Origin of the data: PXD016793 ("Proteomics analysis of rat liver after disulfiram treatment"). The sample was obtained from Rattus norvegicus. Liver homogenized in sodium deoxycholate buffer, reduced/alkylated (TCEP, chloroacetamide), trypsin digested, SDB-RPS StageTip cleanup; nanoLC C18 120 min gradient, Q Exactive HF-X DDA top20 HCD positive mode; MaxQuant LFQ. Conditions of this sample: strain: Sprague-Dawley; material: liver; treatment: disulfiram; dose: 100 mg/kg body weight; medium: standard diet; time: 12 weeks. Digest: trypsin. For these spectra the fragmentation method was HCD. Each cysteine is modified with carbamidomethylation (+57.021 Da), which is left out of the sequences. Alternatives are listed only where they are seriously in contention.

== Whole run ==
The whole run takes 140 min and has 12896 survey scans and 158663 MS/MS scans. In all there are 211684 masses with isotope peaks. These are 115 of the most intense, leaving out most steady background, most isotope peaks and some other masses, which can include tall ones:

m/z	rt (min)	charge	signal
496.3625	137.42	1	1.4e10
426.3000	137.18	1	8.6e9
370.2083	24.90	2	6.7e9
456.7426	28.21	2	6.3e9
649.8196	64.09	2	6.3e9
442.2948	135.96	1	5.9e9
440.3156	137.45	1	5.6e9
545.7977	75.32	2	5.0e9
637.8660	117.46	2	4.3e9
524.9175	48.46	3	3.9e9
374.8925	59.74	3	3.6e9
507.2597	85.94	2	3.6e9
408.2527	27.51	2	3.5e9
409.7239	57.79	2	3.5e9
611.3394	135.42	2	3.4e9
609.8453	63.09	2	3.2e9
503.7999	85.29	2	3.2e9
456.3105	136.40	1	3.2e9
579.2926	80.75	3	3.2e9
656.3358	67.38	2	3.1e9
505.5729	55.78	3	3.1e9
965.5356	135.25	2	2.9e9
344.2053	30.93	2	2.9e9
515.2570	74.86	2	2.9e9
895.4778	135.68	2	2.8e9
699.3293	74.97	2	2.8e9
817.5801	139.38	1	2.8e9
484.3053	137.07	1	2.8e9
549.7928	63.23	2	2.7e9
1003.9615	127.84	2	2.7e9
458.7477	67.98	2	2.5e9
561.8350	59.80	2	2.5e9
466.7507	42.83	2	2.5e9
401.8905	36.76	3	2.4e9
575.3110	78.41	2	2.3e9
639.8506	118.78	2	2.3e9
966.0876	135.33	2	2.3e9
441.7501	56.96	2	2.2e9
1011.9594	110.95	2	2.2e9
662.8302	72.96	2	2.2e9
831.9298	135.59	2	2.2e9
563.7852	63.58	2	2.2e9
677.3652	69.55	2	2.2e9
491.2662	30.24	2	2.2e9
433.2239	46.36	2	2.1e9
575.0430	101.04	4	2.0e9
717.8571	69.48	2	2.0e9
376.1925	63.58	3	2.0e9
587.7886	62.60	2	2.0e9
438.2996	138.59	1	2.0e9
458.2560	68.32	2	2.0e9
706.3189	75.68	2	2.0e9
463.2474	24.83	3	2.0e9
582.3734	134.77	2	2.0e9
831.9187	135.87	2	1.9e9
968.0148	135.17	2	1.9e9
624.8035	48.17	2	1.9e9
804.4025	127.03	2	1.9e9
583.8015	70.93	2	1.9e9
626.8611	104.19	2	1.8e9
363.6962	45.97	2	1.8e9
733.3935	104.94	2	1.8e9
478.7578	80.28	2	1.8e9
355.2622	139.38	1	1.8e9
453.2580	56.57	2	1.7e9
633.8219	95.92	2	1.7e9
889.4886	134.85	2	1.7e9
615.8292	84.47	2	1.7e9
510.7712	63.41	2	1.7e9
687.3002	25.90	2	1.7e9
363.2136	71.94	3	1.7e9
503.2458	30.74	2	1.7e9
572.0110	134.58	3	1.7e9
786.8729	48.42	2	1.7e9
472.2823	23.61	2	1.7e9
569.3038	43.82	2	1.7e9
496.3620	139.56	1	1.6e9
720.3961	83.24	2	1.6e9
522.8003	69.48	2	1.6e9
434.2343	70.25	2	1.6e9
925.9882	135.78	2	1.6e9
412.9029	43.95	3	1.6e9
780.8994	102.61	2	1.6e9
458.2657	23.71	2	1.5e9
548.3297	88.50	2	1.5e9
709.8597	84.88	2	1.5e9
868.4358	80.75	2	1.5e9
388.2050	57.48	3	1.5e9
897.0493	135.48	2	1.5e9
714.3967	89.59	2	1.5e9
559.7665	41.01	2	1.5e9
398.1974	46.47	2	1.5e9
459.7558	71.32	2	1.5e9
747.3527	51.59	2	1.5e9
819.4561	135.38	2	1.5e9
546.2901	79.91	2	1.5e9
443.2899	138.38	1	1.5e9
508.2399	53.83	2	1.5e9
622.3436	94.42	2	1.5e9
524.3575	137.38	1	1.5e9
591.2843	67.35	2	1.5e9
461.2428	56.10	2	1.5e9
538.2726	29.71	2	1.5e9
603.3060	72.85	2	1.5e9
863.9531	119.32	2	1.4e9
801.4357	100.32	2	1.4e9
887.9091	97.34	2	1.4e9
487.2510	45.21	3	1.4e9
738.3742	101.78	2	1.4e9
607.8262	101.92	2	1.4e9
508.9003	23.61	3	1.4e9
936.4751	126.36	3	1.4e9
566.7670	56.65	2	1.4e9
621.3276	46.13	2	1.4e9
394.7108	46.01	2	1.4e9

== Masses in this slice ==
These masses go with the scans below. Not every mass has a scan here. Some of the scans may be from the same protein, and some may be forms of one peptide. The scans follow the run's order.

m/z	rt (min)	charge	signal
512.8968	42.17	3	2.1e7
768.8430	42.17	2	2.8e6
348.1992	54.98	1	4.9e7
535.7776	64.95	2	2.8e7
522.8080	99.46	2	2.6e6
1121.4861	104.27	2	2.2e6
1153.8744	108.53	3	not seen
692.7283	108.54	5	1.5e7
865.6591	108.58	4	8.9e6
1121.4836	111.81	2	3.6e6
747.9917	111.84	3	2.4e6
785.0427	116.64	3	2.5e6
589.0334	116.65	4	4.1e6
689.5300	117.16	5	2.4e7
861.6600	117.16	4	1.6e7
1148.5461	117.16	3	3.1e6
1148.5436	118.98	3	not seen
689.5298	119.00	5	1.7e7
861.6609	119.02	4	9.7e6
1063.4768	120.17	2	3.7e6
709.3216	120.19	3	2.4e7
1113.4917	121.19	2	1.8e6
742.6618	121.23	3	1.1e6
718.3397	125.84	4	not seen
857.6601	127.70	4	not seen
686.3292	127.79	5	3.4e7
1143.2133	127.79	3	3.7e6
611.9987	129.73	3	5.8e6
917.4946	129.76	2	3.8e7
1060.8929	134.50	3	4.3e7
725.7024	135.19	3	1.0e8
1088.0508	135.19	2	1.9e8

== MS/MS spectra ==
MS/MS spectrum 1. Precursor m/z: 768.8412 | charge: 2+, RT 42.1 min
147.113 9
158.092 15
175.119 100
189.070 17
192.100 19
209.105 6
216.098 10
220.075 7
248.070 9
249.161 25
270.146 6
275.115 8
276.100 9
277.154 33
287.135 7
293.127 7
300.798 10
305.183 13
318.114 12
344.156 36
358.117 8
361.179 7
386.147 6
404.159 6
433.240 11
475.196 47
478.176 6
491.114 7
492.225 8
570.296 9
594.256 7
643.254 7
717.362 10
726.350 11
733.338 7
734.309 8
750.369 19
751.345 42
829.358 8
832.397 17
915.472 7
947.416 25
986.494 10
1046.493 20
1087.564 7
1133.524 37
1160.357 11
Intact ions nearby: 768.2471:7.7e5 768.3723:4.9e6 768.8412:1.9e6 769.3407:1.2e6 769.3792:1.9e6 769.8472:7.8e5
Putative IDs:
* MGSQSVDDFHQGTK [high, 99%]
Marked peaks: 147.11 -> y1+; 189.07 -> b2+; 276.10 -> b3+; 287.14 -> int. QGT; 305.18 -> y3+; 386.15 -> b4-H2O+; 404.16 -> b4+; 433.24 -> y4+; 570.30 -> y5+; 717.36 -> y6+; 832.40 -> y7+; 947.42 -> y8+; 1046.49 -> y9+; 1133.52 -> y10+

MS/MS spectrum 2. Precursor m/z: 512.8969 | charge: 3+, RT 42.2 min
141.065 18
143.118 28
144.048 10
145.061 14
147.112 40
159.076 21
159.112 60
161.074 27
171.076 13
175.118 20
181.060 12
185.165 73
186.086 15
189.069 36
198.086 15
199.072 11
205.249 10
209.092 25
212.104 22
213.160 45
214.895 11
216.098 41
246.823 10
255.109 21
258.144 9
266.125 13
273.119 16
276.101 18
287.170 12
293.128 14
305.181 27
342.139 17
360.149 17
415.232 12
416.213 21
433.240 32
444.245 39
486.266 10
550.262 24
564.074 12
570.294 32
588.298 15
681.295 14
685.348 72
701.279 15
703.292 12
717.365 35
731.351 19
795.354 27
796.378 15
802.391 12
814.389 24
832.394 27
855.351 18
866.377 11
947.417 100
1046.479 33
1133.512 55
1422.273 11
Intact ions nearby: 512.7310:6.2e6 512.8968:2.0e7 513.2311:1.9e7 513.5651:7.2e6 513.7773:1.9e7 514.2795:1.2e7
The same neutral mass as scan 1, in a different charge state and at about the same time. Shared peaks include that scan's y3+, y4+, y5+, y6+, y7+, y8+, y9+ and y10+.
Putative IDs:
* MGSQSVDDFHQGTK [high, 99%]
Marked peaks: 147.11 -> y1+; 161.07 -> a2+; 189.07 -> b2+; 255.11 -> int. GSQ-H2O; 273.12 -> int. GSQ; 276.10 -> b3+; 287.17 -> y3-H2O+; 305.18 -> y3+; 360.15 -> int. GSQS; 415.23 -> y4-H2O+; 416.21 -> y4-NH3+; 433.24 -> y4+; 570.29 -> y5+; 717.37 -> y6+; 814.39 -> y7-H2O+; 832.39 -> y7+; 947.42 -> y8+; 1046.48 -> y9+; 1133.51 -> y10+

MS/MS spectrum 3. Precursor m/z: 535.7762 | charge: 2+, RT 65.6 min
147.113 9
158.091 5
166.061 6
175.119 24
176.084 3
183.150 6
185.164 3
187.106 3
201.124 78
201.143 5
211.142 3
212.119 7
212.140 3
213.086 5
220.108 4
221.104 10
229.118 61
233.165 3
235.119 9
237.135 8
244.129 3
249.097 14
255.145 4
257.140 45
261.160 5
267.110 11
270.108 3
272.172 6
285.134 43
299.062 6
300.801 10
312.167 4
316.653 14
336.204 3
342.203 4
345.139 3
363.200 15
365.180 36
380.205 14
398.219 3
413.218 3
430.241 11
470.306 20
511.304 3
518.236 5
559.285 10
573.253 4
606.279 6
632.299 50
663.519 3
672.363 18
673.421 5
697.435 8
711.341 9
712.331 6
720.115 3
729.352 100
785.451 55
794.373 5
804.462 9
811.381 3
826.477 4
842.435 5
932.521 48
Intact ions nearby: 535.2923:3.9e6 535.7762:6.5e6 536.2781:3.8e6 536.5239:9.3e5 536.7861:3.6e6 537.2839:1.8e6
Putative IDs:
* DLLPPGDTSR [medium, 70%]
Marked peaks: 158.09 -> y1-NH3+; 175.12 -> y1+; 183.15 -> int. LP-CO; 201.12 -> a2+; 211.14 -> int. LP; 229.12 -> b2+; 270.11 -> int. PGD; 316.65 -> y6++; 342.20 -> b3+; 363.20 -> y3+; 365.18 -> y7++; 632.30 -> y6+; 711.34 -> y7-H2O+; 712.33 -> y7-NH3+; 729.35 -> y7+; 842.44 -> y8+
Looks chimeric with: HFLIETGPR/2 at m/z 535.29, with 272.17 -> y2+; 285.13 -> b2+; 398.22 -> b3+; 430.24 -> y4+; 511.30 -> b4+; 559.29 -> y5+; 672.36 -> y6+; 785.45 -> y7+; 932.52 -> y8+

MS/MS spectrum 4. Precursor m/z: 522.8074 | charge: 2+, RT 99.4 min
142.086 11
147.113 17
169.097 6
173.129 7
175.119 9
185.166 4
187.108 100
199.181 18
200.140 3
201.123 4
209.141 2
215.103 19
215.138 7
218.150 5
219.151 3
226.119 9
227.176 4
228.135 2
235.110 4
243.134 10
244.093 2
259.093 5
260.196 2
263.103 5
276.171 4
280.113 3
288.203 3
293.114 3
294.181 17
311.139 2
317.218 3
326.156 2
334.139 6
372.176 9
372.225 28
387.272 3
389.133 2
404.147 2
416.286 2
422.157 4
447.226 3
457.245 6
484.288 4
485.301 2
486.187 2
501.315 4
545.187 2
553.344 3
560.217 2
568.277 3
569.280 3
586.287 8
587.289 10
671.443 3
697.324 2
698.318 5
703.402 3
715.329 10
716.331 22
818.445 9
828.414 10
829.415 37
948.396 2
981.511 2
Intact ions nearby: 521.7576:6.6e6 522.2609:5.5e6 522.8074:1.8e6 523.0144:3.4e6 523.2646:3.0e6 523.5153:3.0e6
Putative IDs:
* IIDFAIPQK [fairly high, 95%]
Marked peaks: 147.11 -> y1+; 199.18 -> a2+; 227.18 -> b2+; 372.23 -> y3+; 485.30 -> y4+; 703.40 -> y6+; 818.45 -> y7+

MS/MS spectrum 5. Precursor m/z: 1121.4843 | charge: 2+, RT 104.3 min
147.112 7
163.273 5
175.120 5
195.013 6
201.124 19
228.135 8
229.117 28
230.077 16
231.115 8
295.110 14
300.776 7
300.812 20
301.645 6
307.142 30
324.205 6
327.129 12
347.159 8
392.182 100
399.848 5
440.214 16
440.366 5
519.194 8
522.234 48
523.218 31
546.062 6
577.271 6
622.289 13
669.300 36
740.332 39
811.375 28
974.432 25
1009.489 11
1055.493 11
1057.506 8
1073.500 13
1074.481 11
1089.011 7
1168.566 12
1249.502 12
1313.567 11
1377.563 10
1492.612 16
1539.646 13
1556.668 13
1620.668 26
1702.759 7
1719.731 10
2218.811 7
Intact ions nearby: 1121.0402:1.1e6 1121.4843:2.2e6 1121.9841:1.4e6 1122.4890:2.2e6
Putative IDs:
* DLYMVQDQQM(ox)YAAFSQCK [high, 99%]
Marked peaks: 147.11 -> y1+; 201.12 -> a2+; 228.14 -> int. VQ; 229.12 -> b2+; 231.12 -> int. MV; 295.11 -> int. YM; 307.14 -> y2+; 392.18 -> b3+; 522.23 -> y4+; 523.22 -> b4+; 622.29 -> b5+; 669.30 -> y5+; 740.33 -> y6+; 811.38 -> y7+; 974.43 -> y8+; 1492.61 -> y12+; 1556.67 -> y13-CH4SO+; 1620.67 -> y13+; 1719.73 -> y14+

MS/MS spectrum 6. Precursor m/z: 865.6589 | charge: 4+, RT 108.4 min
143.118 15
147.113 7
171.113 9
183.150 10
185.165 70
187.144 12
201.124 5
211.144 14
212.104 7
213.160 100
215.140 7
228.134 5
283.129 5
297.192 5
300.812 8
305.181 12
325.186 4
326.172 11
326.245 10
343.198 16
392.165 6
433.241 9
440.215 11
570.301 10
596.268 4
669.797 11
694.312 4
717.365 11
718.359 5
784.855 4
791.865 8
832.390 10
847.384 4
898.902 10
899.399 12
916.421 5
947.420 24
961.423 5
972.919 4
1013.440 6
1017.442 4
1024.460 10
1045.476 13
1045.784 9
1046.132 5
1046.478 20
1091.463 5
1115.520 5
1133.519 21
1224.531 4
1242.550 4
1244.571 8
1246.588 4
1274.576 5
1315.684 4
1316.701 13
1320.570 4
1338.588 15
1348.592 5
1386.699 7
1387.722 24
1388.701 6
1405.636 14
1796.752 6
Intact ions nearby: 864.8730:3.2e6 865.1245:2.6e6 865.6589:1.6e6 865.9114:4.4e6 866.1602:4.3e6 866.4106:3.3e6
Against scan 2, this peptide measures about 1922.94 Da heavier. Shared peaks include scan 2's y3+, y4+, y5+, y6+, y7+, y8+, y9+ and y10+.
Putative IDs:
* LVLPGGIDTHTHM(ox)QFPFM(ox)GSQSVDDFHQGTK [high, 99%]
Marked peaks: 143.12 -> int. GI-CO; 147.11 -> y1+; 171.11 -> int. GI; 183.15 -> int. LP-CO; 185.17 -> a2+; 211.14 -> int. LP; 212.10 -> int. PGG; 213.16 -> b2+; 228.13 -> int. GGI; 305.18 -> y3+; 325.19 -> int. LPGG; 326.25 -> b3+; 392.17 -> int. PFM(ox); 433.24 -> y4+; 440.22 -> int. PGGID; 570.30 -> y5+; 694.31 -> y13-H2O++; 717.37 -> y6+; 832.39 -> y7+; 898.90 -> y16++; 899.40 -> y16++ iso1; 947.42 -> y8+; 1045.48 -> y28+++; 1046.48 -> y9+; 1115.52 -> y10-H2O+; 1133.52 -> y10+; 1244.57 -> y11-NH3+; 1348.59 -> y12+; 1388.70 -> b13+; 1405.64 -> y13+

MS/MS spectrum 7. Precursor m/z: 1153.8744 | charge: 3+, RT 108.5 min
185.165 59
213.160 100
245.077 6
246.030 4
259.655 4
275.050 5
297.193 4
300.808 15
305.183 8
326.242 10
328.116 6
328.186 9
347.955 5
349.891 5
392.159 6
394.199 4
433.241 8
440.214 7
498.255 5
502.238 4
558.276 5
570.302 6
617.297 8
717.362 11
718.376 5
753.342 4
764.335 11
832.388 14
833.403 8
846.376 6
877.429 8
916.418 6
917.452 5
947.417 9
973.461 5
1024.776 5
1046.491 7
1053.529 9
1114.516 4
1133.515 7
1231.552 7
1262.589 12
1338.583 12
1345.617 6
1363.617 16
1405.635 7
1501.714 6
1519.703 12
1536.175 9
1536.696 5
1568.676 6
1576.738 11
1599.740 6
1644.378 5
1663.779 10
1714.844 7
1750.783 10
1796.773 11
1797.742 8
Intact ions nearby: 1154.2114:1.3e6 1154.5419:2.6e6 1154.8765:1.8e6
Same neutral mass as scan 6, in a different charge state and at about the same time. The peaks in common include scan 6's y4+, y5+, y6+, y7+, y8+, y9+, y10+ and y13+.
Putative IDs:
* LVLPGGIDTHTHM(ox)QFPFM(ox)GSQSVDDFHQGTK [fairly high, 90%]
Marked peaks: 185.17 -> a2+; 213.16 -> b2+; 305.18 -> y3+; 326.24 -> b3+; 433.24 -> y4+; 440.21 -> int. PGGID; 570.30 -> y5+; 717.36 -> y6+; 832.39 -> y7+; 947.42 -> y8+; 1046.49 -> y9+; 1133.52 -> y10+; 1363.62 -> b25-NH3++; 1405.64 -> y13+; 1796.77 -> y16+

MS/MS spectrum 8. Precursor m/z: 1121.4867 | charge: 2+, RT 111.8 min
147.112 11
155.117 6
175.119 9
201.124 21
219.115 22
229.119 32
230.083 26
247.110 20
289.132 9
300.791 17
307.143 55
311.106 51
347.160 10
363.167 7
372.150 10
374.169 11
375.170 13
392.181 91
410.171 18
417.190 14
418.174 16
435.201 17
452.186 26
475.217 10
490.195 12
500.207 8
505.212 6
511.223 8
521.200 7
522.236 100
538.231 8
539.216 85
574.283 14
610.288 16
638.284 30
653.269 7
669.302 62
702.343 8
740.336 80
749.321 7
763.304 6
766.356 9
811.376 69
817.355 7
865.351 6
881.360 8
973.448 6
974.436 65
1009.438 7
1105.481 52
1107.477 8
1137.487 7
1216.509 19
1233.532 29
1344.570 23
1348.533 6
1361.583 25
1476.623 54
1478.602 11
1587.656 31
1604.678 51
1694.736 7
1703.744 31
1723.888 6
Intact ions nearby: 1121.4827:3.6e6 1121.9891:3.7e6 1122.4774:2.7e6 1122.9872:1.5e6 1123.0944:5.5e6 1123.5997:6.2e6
The same precursor as scan 5, but 8 min later. A modification may sit on another residue here, which would move the fragments between the two sites. The peaks in common include scan 5's b3+, y1+, y2+, y4+, y5+, y6+, y7+ and y8+.
Putative IDs:
* DLYM(ox)VQDQQMYAAFSQCK [high, 99%]
Marked peaks: 147.11 -> y1+; 201.12 -> a2+; 219.12 -> int. M(ox)V-CO; 229.12 -> b2+; 247.11 -> int. M(ox)V; 289.13 -> y2-H2O+; 307.14 -> y2+; 311.11 -> int. YM(ox); 363.17 -> int. FSQ; 372.15 -> int. QDQ; 374.17 -> b3-H2O+; 375.17 -> int. M(ox)VQ; 392.18 -> b3+; 410.17 -> int. YM(ox)V; 417.19 -> y3-H2O+; 418.17 -> y3-NH3+; 435.20 -> y3+; 475.22 -> b4-CH4SO+; 490.20 -> int. M(ox)VQD; 500.21 -> int. QDQQ; 505.21 -> y4-NH3+; 511.22 -> a4+; 521.20 -> b4-H2O+; 522.24 -> y4+; 538.23 -> int. YM(ox)VQ; 539.22 -> b4+; 574.28 -> b5-CH4SO+; 610.29 -> a5+; 638.28 -> b5+; 669.30 -> y5+; 702.34 -> b6-CH4SO+; 740.34 -> y6+; 749.32 -> b6-NH3+; 811.38 -> y7+; 881.36 -> b7+; 974.44 -> y8+; 1009.44 -> b8+; 1105.48 -> y9+; 1137.49 -> b9+; 1216.51 -> y10-NH3+; 1233.53 -> y10+; 1344.57 -> y11-NH3+; 1361.58 -> y11+; 1476.62 -> y12+; 1587.66 -> y13-NH3+; 1604.68 -> y13+; 1703.74 -> y14+

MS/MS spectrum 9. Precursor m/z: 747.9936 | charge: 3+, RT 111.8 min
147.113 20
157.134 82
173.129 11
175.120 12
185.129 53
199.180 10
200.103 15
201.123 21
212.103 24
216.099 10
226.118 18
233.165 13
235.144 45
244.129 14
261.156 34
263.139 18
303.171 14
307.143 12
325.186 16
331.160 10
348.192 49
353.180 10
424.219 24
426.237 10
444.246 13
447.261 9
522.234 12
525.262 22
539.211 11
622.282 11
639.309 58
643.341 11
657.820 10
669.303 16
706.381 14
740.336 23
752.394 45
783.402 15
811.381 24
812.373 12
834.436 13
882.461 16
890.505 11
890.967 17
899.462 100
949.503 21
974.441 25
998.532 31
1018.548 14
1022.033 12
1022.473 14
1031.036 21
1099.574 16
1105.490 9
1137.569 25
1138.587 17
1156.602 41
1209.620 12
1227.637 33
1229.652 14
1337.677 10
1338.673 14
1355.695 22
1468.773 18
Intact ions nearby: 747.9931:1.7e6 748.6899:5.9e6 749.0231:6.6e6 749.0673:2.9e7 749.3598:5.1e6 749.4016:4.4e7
The same neutral mass as scan 8, at another charge and at about the same time. The peaks in common include scan 8's y1+, y2+, y4+, y5+, y6+, y7+, y8+ and y9+.
Putative IDs:
* DLYM(ox)VQDQQMYAAFSQCK [fairly high, 85%]
* DLYMVQDQQM(ox)YAAFSQCK [very low, 5%]
The doubt is over which residue is modified.
Marked peaks, taking the likeliest candidate: 147.11 -> y1+; 201.12 -> a2+; 307.14 -> y2+; 522.23 -> y4+; 669.30 -> y5+; 740.34 -> y6+; 811.38 -> y7+; 974.44 -> y8+; 1105.49 -> y9+

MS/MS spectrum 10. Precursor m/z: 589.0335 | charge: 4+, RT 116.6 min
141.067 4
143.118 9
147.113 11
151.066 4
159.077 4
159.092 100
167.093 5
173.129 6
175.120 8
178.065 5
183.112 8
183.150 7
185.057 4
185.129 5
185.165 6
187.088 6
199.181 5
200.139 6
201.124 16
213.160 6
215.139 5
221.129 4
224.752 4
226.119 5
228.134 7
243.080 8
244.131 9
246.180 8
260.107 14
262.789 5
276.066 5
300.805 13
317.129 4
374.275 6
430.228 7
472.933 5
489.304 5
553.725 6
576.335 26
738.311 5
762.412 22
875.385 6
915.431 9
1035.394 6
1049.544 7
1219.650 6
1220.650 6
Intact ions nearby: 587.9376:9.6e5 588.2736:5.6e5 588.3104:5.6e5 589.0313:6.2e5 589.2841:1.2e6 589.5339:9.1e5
Putative IDs:
* VCCDYSLHVAVTWWSDKVK [high, 99%]
Marked peaks: 147.11 -> y1+; 159.09 -> Imm-W; 173.13 -> int. SL-CO; 183.11 -> int. SL-H2O; 201.12 -> int. SL; 244.13 -> int. DK; 246.18 -> y2+; 260.11 -> b2+; 276.07 -> int. CD; 374.28 -> y3+; 430.23 -> int. SDKV; 489.30 -> y4+; 576.34 -> y5+; 762.41 -> y6+; 1035.39 -> b8+; 1049.54 -> y8+; 1219.65 -> y10+; 1220.65 -> y10+ iso1

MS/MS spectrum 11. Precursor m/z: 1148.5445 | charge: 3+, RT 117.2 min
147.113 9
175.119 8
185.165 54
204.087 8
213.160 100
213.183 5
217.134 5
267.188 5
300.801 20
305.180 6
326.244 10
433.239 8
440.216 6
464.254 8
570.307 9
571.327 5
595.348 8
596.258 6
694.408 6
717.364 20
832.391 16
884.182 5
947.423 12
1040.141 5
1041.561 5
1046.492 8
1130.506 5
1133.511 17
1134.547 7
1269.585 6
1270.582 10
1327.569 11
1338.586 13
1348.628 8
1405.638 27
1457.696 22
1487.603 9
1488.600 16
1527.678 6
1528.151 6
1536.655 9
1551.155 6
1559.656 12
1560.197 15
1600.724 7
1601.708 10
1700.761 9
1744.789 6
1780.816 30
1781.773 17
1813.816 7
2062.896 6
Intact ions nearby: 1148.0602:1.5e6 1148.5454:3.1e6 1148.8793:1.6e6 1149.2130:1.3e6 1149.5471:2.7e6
Compared with scan 7, this peptide measures about 15.99 Da lighter. Recurring here: scan 7's y4+, y5+, y6+, y7+, y8+, y9+, y10+ and y13+. Moved by the same mass: that scan's y16+ to 1780.82.
Putative IDs:
* LVLPGGIDTHTHM(ox)QFPFMGSQSVDDFHQGTK [fairly high, 95%]
Marked peaks: 147.11 -> y1+; 185.17 -> a2+; 213.16 -> b2+; 305.18 -> y3+; 326.24 -> b3+; 433.24 -> y4+; 440.22 -> int. PGGID; 570.31 -> y5+; 717.36 -> y6+; 832.39 -> y7+; 947.42 -> y8+; 1046.49 -> y9+; 1133.51 -> y10+; 1348.63 -> y12+; 1405.64 -> y13+; 1536.66 -> y14+; 1551.16 -> y28-NH3++; 1780.82 -> y16+

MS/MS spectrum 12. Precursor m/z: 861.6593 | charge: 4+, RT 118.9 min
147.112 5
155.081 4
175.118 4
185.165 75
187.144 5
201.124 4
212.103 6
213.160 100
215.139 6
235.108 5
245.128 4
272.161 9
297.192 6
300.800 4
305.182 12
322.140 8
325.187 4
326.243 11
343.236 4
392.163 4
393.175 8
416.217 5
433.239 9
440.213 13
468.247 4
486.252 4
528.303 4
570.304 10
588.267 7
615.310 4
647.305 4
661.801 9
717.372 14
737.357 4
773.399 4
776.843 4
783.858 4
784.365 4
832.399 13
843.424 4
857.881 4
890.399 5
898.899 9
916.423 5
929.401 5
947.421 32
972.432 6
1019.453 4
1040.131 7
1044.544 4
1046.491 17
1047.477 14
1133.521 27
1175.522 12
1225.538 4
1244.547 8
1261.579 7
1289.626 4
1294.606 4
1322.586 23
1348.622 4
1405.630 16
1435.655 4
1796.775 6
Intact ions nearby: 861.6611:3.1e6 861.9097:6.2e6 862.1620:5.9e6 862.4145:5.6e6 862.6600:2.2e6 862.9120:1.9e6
Same neutral mass as scan 11, in a different charge state, but 2 min later. A modification may sit on another residue here, which would move the fragments between the two sites. Recurring here: scan 11's y5+, y6+, y7+, y8+, y9+, y10+, y12+ and y13+.
Putative IDs:
* LVLPGGIDTHTHMQFPFM(ox)GSQSVDDFHQGTK [high, 99%]
Marked peaks: 147.11 -> y1+; 155.08 -> int. PG; 185.17 -> a2+; 212.10 -> int. PGG; 213.16 -> b2+; 245.13 -> int. FP; 305.18 -> y3+; 325.19 -> int. LPGG; 326.24 -> b3+; 392.16 -> int. PFM(ox); 416.22 -> y4-NH3+; 433.24 -> y4+; 440.21 -> int. PGGID; 570.30 -> y5+; 717.37 -> y6+; 776.84 -> y14++; 832.40 -> y7+; 898.90 -> y16++; 947.42 -> y8+; 972.43 -> y17++; 1040.13 -> y28+++; 1046.49 -> y9+; 1133.52 -> y10+; 1244.55 -> y11-NH3+; 1261.58 -> y11+; 1348.62 -> y12+; 1405.63 -> y13+; 1796.78 -> y16+

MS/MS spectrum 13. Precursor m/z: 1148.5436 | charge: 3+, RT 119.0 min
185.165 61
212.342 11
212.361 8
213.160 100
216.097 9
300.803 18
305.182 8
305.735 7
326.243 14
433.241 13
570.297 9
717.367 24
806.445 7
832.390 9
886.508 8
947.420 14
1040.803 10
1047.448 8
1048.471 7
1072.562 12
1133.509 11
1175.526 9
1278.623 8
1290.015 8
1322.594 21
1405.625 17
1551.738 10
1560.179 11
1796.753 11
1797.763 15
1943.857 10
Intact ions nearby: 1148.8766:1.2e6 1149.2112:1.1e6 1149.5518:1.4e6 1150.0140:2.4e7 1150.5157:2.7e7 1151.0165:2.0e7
Same neutral mass as scan 12, in a different charge state and at about the same time. Shared peaks include scan 12's b3+, y3+, y4+, y5+, y6+, y7+, y8+ and y13+.
Putative IDs:
* LVLPGGIDTHTHMQFPFM(ox)GSQSVDDFHQGTK [low, 55%]
* LVLPGGIDTHTHM(ox)QFPFMGSQSVDDFHQGTK [very low, 30%]
The doubt is over which residue is modified.
Marked peaks, taking the likeliest candidate: 185.17 -> a2+; 213.16 -> b2+; 216.10 -> int. SQ; 305.18 -> y3+; 326.24 -> b3+; 433.24 -> y4+; 570.30 -> y5+; 717.37 -> y6+; 832.39 -> y7+; 947.42 -> y8+; 1405.63 -> y13+; 1943.86 -> y17+

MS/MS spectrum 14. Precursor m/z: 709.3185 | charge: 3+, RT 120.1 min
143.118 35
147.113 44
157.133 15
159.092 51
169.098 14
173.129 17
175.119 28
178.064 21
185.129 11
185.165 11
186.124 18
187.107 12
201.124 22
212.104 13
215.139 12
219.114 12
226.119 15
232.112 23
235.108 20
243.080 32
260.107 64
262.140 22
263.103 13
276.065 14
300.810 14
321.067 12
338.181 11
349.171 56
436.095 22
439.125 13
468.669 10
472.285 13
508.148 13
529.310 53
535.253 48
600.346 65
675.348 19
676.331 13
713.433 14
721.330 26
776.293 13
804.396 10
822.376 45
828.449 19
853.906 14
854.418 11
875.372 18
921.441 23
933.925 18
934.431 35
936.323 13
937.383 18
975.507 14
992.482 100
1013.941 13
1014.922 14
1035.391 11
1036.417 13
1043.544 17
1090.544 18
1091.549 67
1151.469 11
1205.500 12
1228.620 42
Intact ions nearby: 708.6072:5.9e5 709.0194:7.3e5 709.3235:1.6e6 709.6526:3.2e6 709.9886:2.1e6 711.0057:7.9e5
Relative to scan 10, this peptide measures about 227.17 Da lighter. The peaks in common include scan 10's b2+, b8+ and y1+. Moved by the same mass: scan 10's y4+ to 262.14 (y2+ here), y5+ to 349.17 (y3+ here), y6+ to 535.25 (y4+ here), y8+ to 822.38 (y6+ here), y10+ to 992.48 (y8+ here).
Putative IDs:
* VCCDYSLHVAVTWWSDK [high, 99%]
Marked peaks: 147.11 -> y1+; 159.09 -> Imm-W; 173.13 -> int. SL-CO; 201.12 -> int. SL; 232.11 -> a2+; 260.11 -> b2+; 262.14 -> y2+; 276.07 -> int. CD; 321.07 -> int. CC; 338.18 -> int. SLH; 349.17 -> y3+; 436.10 -> int. CCD; 439.13 -> int. CDY; 535.25 -> y4+; 721.33 -> y5+; 822.38 -> y6+; 853.91 -> y14++; 921.44 -> y7+; 933.93 -> y15++; 934.43 -> y15++ iso1; 992.48 -> y8+; 1013.94 -> y16++; 1035.39 -> b8+; 1091.55 -> y9+; 1205.50 -> b10+; 1228.62 -> y10+

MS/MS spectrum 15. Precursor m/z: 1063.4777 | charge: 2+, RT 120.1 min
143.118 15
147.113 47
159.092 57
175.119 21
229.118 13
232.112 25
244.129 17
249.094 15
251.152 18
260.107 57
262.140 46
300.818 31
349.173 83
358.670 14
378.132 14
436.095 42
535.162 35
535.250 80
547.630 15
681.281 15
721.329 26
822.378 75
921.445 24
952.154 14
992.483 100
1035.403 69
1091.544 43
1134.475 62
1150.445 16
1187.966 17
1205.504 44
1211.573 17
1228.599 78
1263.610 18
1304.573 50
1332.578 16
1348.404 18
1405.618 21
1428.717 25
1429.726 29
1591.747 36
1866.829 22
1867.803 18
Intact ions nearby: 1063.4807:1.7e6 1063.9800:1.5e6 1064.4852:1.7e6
The same neutral mass as scan 14, in a different charge state and at about the same time. The peaks in common include scan 14's y3+, y4+, y5+, y6+, y7+, y8+, y9+ and y10+.
Putative IDs:
* VCCDYSLHVAVTWWSDK [high, 99%]
Marked peaks: 147.11 -> y1+; 159.09 -> Imm-W; 232.11 -> a2+; 244.13 -> y2-H2O+; 251.15 -> int. LH; 260.11 -> b2+; 262.14 -> y2+; 349.17 -> y3+; 436.10 -> int. CCD; 535.16 -> b4+; 535.25 -> y4+; 721.33 -> y5+; 822.38 -> y6+; 921.45 -> y7+; 992.48 -> y8+; 1035.40 -> b8+; 1091.54 -> y9+; 1134.48 -> b9+; 1205.50 -> b10+; 1211.57 -> y10-NH3+; 1228.60 -> y10+; 1304.57 -> b11+; 1405.62 -> b12+; 1428.72 -> y12+; 1429.73 -> y12+ iso1; 1866.83 -> y15+

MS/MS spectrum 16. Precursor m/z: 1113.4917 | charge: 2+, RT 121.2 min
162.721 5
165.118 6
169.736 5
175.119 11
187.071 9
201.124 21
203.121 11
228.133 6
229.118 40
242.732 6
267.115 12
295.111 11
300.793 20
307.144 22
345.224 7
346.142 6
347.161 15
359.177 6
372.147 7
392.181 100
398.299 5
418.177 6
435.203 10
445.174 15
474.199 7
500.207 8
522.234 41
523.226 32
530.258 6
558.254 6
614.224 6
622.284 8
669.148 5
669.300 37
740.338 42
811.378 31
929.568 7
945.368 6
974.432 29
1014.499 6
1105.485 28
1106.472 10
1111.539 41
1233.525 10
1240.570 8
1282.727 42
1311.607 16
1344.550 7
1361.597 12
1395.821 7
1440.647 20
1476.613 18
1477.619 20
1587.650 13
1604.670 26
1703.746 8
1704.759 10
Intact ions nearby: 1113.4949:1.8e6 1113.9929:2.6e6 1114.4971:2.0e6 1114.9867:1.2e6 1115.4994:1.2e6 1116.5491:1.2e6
Against scan 5, this peptide measures about 15.99 Da lighter. The peaks in common include that scan's b4+, b5+, y2+, y4+, y5+, y6+, y7+ and y8+. Shifted by that mass: scan 5's y12+ to 1476.61, y13+ to 1604.67, y14+ to 1703.75.
Putative IDs:
* DLYMVQDQQMYAAFSQCK [high, 99%]
Marked peaks: 201.12 -> a2+; 228.13 -> int. VQ; 229.12 -> b2+; 267.12 -> int. YM-CO; 295.11 -> int. YM; 307.14 -> y2+; 359.18 -> int. MVQ; 392.18 -> b3+; 418.18 -> y3-NH3+; 435.20 -> y3+; 474.20 -> int. MVQD; 500.21 -> int. QDQQ; 522.23 -> y4+; 523.23 -> b4+; 622.28 -> b5+; 669.30 -> y5+; 740.34 -> y6+; 811.38 -> y7+; 974.43 -> y8+; 1105.49 -> y9+; 1233.53 -> y10+; 1344.55 -> y11-NH3+; 1361.60 -> y11+; 1476.61 -> y12+; 1477.62 -> y12+ iso1; 1587.65 -> y13-NH3+; 1604.67 -> y13+; 1703.75 -> y14+; 1704.76 -> b14+

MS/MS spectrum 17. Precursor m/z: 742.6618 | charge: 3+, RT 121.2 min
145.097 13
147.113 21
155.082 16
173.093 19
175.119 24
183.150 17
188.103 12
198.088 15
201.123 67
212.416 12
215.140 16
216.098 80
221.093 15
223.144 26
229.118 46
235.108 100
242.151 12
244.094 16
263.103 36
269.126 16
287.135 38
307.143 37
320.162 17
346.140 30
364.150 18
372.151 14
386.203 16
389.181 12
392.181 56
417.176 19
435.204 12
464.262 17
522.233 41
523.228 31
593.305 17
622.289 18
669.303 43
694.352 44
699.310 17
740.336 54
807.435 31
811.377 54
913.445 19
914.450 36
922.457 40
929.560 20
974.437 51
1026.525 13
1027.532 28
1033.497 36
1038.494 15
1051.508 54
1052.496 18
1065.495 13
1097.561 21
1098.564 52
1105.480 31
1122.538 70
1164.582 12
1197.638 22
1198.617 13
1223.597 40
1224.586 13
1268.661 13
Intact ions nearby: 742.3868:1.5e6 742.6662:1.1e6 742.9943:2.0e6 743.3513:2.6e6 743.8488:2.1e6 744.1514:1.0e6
The same neutral mass as scan 16, in a different charge state and at about the same time. Shared peaks include scan 16's y2+, y3+, y4+, y5+, y6+, y7+, y8+ and y9+.
Putative IDs:
* DLYMVQDQQMYAAFSQCK [high, 99%]
Marked peaks: 147.11 -> y1+; 201.12 -> a2+; 229.12 -> b2+; 307.14 -> y2+; 372.15 -> int. QDQ; 392.18 -> b3+; 435.20 -> y3+; 522.23 -> y4+; 523.23 -> b4+; 622.29 -> b5+; 669.30 -> y5+; 740.34 -> y6+; 811.38 -> y7+; 974.44 -> y8+; 1105.48 -> y9+

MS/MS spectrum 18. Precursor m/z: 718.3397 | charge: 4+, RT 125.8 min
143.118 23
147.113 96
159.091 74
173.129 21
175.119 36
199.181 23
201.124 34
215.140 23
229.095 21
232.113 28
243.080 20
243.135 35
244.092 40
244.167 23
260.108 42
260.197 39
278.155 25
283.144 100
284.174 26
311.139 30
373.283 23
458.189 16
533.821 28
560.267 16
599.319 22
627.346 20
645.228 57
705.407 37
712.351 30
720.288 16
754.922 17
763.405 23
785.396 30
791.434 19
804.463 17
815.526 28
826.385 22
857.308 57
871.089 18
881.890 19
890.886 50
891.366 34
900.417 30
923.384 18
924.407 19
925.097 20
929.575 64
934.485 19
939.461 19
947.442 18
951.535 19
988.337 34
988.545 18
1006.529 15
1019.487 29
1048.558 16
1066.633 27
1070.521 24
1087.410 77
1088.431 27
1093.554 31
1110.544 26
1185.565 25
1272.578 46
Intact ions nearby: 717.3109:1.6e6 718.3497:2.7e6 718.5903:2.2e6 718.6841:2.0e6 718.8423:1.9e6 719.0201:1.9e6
Relative to scan 10, the neutral mass is about 517.22 Da heavier. The peaks in common include that scan's b2+ and y1+. Moved by the same mass: scan 10's y2+ to 763.41 (y6+ here), y4+ to 1006.53 (y8+ here), y5+ to 1093.55 (y9+ here).
Putative IDs:
* VCCDYSLHVAVTWWSDKVKEEMK [fairly high, 90%]
Marked peaks: 147.11 -> y1+; 159.09 -> Imm-W; 232.11 -> a2+; 260.11 -> b2+; 278.16 -> y2+; 763.41 -> y6+; 871.09 -> y21+++; 1006.53 -> y8+; 1093.55 -> y9+

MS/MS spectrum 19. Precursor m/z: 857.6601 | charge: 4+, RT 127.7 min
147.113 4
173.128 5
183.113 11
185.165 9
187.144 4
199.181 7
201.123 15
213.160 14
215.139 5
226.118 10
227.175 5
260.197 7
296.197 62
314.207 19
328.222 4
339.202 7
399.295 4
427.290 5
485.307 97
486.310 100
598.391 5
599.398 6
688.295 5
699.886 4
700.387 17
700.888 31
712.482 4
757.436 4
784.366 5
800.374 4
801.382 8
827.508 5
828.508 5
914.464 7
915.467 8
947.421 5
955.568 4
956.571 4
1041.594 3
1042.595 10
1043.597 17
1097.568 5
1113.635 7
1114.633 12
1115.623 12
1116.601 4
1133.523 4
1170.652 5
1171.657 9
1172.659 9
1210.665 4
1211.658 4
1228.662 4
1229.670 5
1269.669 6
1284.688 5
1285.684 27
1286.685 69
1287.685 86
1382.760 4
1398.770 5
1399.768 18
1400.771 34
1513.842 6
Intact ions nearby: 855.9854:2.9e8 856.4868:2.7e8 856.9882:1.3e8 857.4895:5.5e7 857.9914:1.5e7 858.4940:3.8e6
Compared with scan 12, the neutral mass is about 16.00 Da lighter. Shared peaks include that scan's b2+, y1+, y8+ and y10+.
Putative IDs:
* LVLPGGIDTHTHMQFPFMGSQSVDDFHQGTK [low, 60%]
Marked peaks: 147.11 -> y1+; 185.17 -> a2+; 213.16 -> b2+; 947.42 -> y8+; 1133.52 -> y10+

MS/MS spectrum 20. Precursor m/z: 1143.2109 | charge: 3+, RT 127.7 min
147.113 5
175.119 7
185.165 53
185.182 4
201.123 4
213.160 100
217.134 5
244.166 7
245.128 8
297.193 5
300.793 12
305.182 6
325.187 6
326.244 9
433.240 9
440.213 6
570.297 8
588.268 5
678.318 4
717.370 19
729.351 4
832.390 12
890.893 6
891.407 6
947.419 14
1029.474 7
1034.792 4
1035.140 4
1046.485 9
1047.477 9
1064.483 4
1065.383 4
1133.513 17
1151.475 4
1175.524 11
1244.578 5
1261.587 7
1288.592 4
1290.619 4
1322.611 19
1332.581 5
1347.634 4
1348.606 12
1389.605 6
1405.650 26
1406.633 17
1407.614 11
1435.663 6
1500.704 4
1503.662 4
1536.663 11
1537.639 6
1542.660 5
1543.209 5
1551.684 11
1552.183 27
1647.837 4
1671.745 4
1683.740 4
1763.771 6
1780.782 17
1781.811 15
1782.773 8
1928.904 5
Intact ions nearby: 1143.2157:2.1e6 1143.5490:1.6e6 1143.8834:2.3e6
Compared with scan 12, the neutral mass is about 16.00 Da lighter. Recurring here: that scan's y6+, y7+, y8+, y9+, y10+, y11+, y12+ and y13+. Shifted by that mass, divided by the ion's charge: that scan's y16+ to 1780.78, y16++ to 890.89, y28+++ to 1034.79.
Putative IDs:
* LVLPGGIDTHTHMQFPFMGSQSVDDFHQGTK [high, 99%]
Marked peaks: 147.11 -> y1+; 185.17 -> a2+; 213.16 -> b2+; 217.13 -> int. FP-CO; 245.13 -> int. FP; 305.18 -> y3+; 325.19 -> int. LPGG; 326.24 -> b3+; 433.24 -> y4+; 440.21 -> int. PGGID; 570.30 -> y5+; 717.37 -> y6+; 832.39 -> y7+; 890.89 -> y16++; 947.42 -> y8+; 1029.47 -> y9-NH3+; 1034.79 -> y28+++; 1046.49 -> y9+; 1133.51 -> y10+; 1244.58 -> y11-NH3+; 1261.59 -> y11+; 1347.63 -> b25-NH3++; 1348.61 -> y12+; 1389.61 -> y24++; 1405.65 -> y13+; 1536.66 -> y14+; 1542.66 -> y28-H2O++; 1543.21 -> y28-NH3++; 1551.68 -> y28++; 1552.18 -> y28++ iso1; 1647.84 -> b15+; 1683.74 -> y15+; 1763.77 -> y16-NH3+; 1780.78 -> y16+

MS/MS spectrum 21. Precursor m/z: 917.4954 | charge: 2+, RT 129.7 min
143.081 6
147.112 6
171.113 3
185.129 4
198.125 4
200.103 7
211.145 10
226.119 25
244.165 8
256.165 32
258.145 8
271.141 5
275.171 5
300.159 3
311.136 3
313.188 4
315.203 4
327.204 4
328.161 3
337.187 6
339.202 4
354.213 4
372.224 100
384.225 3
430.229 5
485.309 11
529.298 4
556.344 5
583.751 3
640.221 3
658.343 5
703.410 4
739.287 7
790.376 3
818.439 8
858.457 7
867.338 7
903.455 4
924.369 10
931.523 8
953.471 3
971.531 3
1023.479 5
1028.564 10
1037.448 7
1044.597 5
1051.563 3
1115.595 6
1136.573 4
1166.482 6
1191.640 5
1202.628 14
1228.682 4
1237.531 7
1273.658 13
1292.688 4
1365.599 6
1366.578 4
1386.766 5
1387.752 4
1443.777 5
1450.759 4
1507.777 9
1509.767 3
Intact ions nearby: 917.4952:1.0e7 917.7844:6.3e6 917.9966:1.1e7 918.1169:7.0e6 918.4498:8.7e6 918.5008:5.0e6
Compared with scan 4, this peptide measures about 789.38 Da heavier. Recurring here: scan 4's y1+, y3+, y4+, y6+ and y7+.
Putative IDs:
* AALAGGTTM(ox)IIDFAIPQK [high, 99%]
Marked peaks: 143.08 -> b2+; 147.11 -> y1+; 185.13 -> int. AL; 198.13 -> int. PQ-CO; 211.15 -> int. IP; 226.12 -> int. PQ; 256.17 -> b3+; 258.15 -> y2-NH3+; 275.17 -> y2+; 313.19 -> int. ALAG; 327.20 -> b4+; 339.20 -> int. IPQ; 354.21 -> y3-H2O+; 372.22 -> y3+; 384.23 -> b5+; 485.31 -> y4+; 556.34 -> y5+; 703.41 -> y6+; 790.38 -> b9+; 818.44 -> y7+; 903.46 -> b10+; 931.52 -> y8+; 1044.60 -> y9+; 1191.64 -> y10+; 1292.69 -> y11+; 1386.77 -> y13-CH4SO+; 1443.78 -> y14-CH4SO+; 1450.76 -> y13+; 1507.78 -> y14+

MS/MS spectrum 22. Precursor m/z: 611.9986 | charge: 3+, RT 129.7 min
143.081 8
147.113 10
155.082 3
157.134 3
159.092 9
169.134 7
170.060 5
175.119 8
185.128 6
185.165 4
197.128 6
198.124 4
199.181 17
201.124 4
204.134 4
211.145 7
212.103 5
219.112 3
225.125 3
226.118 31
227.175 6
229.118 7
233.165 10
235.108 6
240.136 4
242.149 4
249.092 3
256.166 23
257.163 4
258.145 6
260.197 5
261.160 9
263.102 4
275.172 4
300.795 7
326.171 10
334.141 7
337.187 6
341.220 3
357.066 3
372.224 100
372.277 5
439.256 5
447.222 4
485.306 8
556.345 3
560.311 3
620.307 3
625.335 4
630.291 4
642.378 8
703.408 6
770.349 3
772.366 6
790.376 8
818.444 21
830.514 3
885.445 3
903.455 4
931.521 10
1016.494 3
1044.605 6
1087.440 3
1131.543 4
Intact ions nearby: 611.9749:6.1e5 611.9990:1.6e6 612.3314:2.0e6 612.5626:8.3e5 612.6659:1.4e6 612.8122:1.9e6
The same neutral mass as scan 21, at another charge and at about the same time. The peaks in common include that scan's y2+, y3+, y4+, y5+, y6+, y7+, y8+ and y9+.
Putative IDs:
* AALAGGTTM(ox)IIDFAIPQK [high, 99%]
Marked peaks: 143.08 -> b2+; 147.11 -> y1+; 157.13 -> int. AL-CO; 185.13 -> int. AL; 198.12 -> int. PQ-CO; 199.18 -> int. II-CO; 201.12 -> int. ID-CO; 211.15 -> int. IP; 219.11 -> int. FA; 226.12 -> int. PQ; 227.18 -> int. II; 229.12 -> int. ID; 235.11 -> int. DF-CO; 242.15 -> int. LAG; 249.09 -> int. TM(ox); 256.17 -> b3+; 258.15 -> y2-NH3+; 263.10 -> int. DF; 275.17 -> y2+; 334.14 -> int. DFA; 372.22 -> y3+; 447.22 -> int. IDFA; 485.31 -> y4+; 556.35 -> y5+; 625.34 -> b8-H2O+; 703.41 -> y6+; 772.37 -> b9-H2O+; 790.38 -> b9+; 818.44 -> y7+; 885.45 -> b10-H2O+; 903.46 -> b10+; 931.52 -> y8+; 1044.61 -> y9+

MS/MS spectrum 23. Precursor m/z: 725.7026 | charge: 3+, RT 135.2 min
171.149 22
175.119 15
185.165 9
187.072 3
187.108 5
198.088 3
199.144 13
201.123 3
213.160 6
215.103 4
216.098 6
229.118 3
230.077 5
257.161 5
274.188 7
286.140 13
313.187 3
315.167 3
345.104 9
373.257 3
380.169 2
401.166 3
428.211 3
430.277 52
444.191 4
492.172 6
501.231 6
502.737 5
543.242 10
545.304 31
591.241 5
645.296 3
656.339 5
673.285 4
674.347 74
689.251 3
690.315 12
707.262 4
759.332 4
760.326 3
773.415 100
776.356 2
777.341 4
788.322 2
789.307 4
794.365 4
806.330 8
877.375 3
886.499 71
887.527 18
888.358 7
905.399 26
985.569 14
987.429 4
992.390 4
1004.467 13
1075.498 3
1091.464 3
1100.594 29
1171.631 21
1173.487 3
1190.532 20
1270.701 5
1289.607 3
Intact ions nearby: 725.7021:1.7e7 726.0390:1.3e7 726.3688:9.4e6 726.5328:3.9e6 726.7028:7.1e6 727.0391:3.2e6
Putative IDs:
* VVNDDFSQVADVLVEDGVVR [high, 99%]
Marked peaks: 171.15 -> a2+; 175.12 -> y1+; 185.17 -> int. VL-CO; 187.07 -> int. AD; 187.11 -> int. DV-CO; 198.09 -> int. SQ-H2O; 199.14 -> b2+; 201.12 -> int. VE-CO; 213.16 -> int. VL; 215.10 -> int. DV; 216.10 -> int. SQ; 229.12 -> int. VE; 230.08 -> int. ND; 257.16 -> y2-NH3+; 274.19 -> y2+; 286.14 -> int. VAD; 313.19 -> b3+; 315.17 -> int. SQV; 345.10 -> int. NDD; 373.26 -> y3+; 401.17 -> int. VEDG; 428.21 -> b4+; 430.28 -> y4+; 492.17 -> int. NDDF; 543.24 -> b5+; 545.30 -> y5+; 656.34 -> y6-H2O+; 673.29 -> b6-NH3+; 674.35 -> y6+; 690.32 -> b6+; 759.33 -> b7-H2O+; 773.42 -> y7+; 777.34 -> b7+; 886.50 -> y8+; 905.40 -> b8+; 985.57 -> y9+; 1004.47 -> b9+; 1075.50 -> b10+; 1100.59 -> y10+; 1171.63 -> y11+; 1190.53 -> b11+; 1270.70 -> y12+; 1289.61 -> b12+

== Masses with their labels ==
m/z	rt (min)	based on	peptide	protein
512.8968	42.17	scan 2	MGSQSVDDFHQGTK	Dpys
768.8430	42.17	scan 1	MGSQSVDDFHQGTK	Dpys
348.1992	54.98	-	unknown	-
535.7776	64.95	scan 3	DLLPPGDTSR (uncertain)	Dpys, if the peptide is right
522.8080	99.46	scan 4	IIDFAIPQK	Dpys
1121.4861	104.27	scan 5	DLYMVQDQQM(ox)YAAFSQCK	Dpys
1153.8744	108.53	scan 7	LVLPGGIDTHTHM(ox)QFPFM(ox)GSQSVDDFHQGTK	Dpys
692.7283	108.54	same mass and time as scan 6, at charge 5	LVLPGGIDTHTHM(ox)QFPFM(ox)GSQSVDDFHQGTK	Dpys
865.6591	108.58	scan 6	LVLPGGIDTHTHM(ox)QFPFM(ox)GSQSVDDFHQGTK	Dpys
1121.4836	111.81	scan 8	DLYM(ox)VQDQQMYAAFSQCK	Dpys
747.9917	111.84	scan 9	DLYM(ox)VQDQQMYAAFSQCK (site uncertain)	Dpys
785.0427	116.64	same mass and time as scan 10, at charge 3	VCCDYSLHVAVTWWSDKVK	Dpys
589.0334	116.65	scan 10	VCCDYSLHVAVTWWSDKVK	Dpys
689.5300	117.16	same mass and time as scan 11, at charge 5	LVLPGGIDTHTHM(ox)QFPFMGSQSVDDFHQGTK	Dpys
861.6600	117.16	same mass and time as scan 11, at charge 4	LVLPGGIDTHTHM(ox)QFPFMGSQSVDDFHQGTK	Dpys
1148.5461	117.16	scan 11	LVLPGGIDTHTHM(ox)QFPFMGSQSVDDFHQGTK	Dpys
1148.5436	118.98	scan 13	LVLPGGIDTHTHMQFPFM(ox)GSQSVDDFHQGTK (site uncertain)	Dpys
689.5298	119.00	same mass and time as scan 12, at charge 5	LVLPGGIDTHTHMQFPFM(ox)GSQSVDDFHQGTK	Dpys
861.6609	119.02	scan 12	LVLPGGIDTHTHMQFPFM(ox)GSQSVDDFHQGTK	Dpys
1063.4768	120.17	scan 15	VCCDYSLHVAVTWWSDK	Dpys
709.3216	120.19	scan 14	VCCDYSLHVAVTWWSDK	Dpys
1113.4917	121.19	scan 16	DLYMVQDQQMYAAFSQCK	Dpys
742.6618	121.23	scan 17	DLYMVQDQQMYAAFSQCK	Dpys
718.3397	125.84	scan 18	VCCDYSLHVAVTWWSDKVKEEMK	Dpys
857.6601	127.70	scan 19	LVLPGGIDTHTHMQFPFMGSQSVDDFHQGTK (uncertain)	Dpys, if the peptide is right
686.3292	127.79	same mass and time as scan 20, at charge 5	LVLPGGIDTHTHMQFPFMGSQSVDDFHQGTK	Dpys
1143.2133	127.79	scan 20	LVLPGGIDTHTHMQFPFMGSQSVDDFHQGTK	Dpys
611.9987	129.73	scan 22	AALAGGTTM(ox)IIDFAIPQK	Dpys
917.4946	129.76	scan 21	AALAGGTTM(ox)IIDFAIPQK	Dpys
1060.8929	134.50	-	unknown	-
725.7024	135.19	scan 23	VVNDDFSQVADVLVEDGVVR	Dpys
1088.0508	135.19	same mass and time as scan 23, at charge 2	VVNDDFSQVADVLVEDGVVR	Dpys

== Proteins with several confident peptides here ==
- Scans 1, 2, 4, 5, 6, 7, 8, 9, 10, 11, 12, 13, 14, 15, 16, 17, 18, 20, 21, 22 and 23: 9 peptides of Dihydropyrimidinase (Dpys, Q63150). These scans cover residues 14-33, 58-106, 125-147 and 166-183 of its 519 residues. Scans 3 and 19 may belong here too.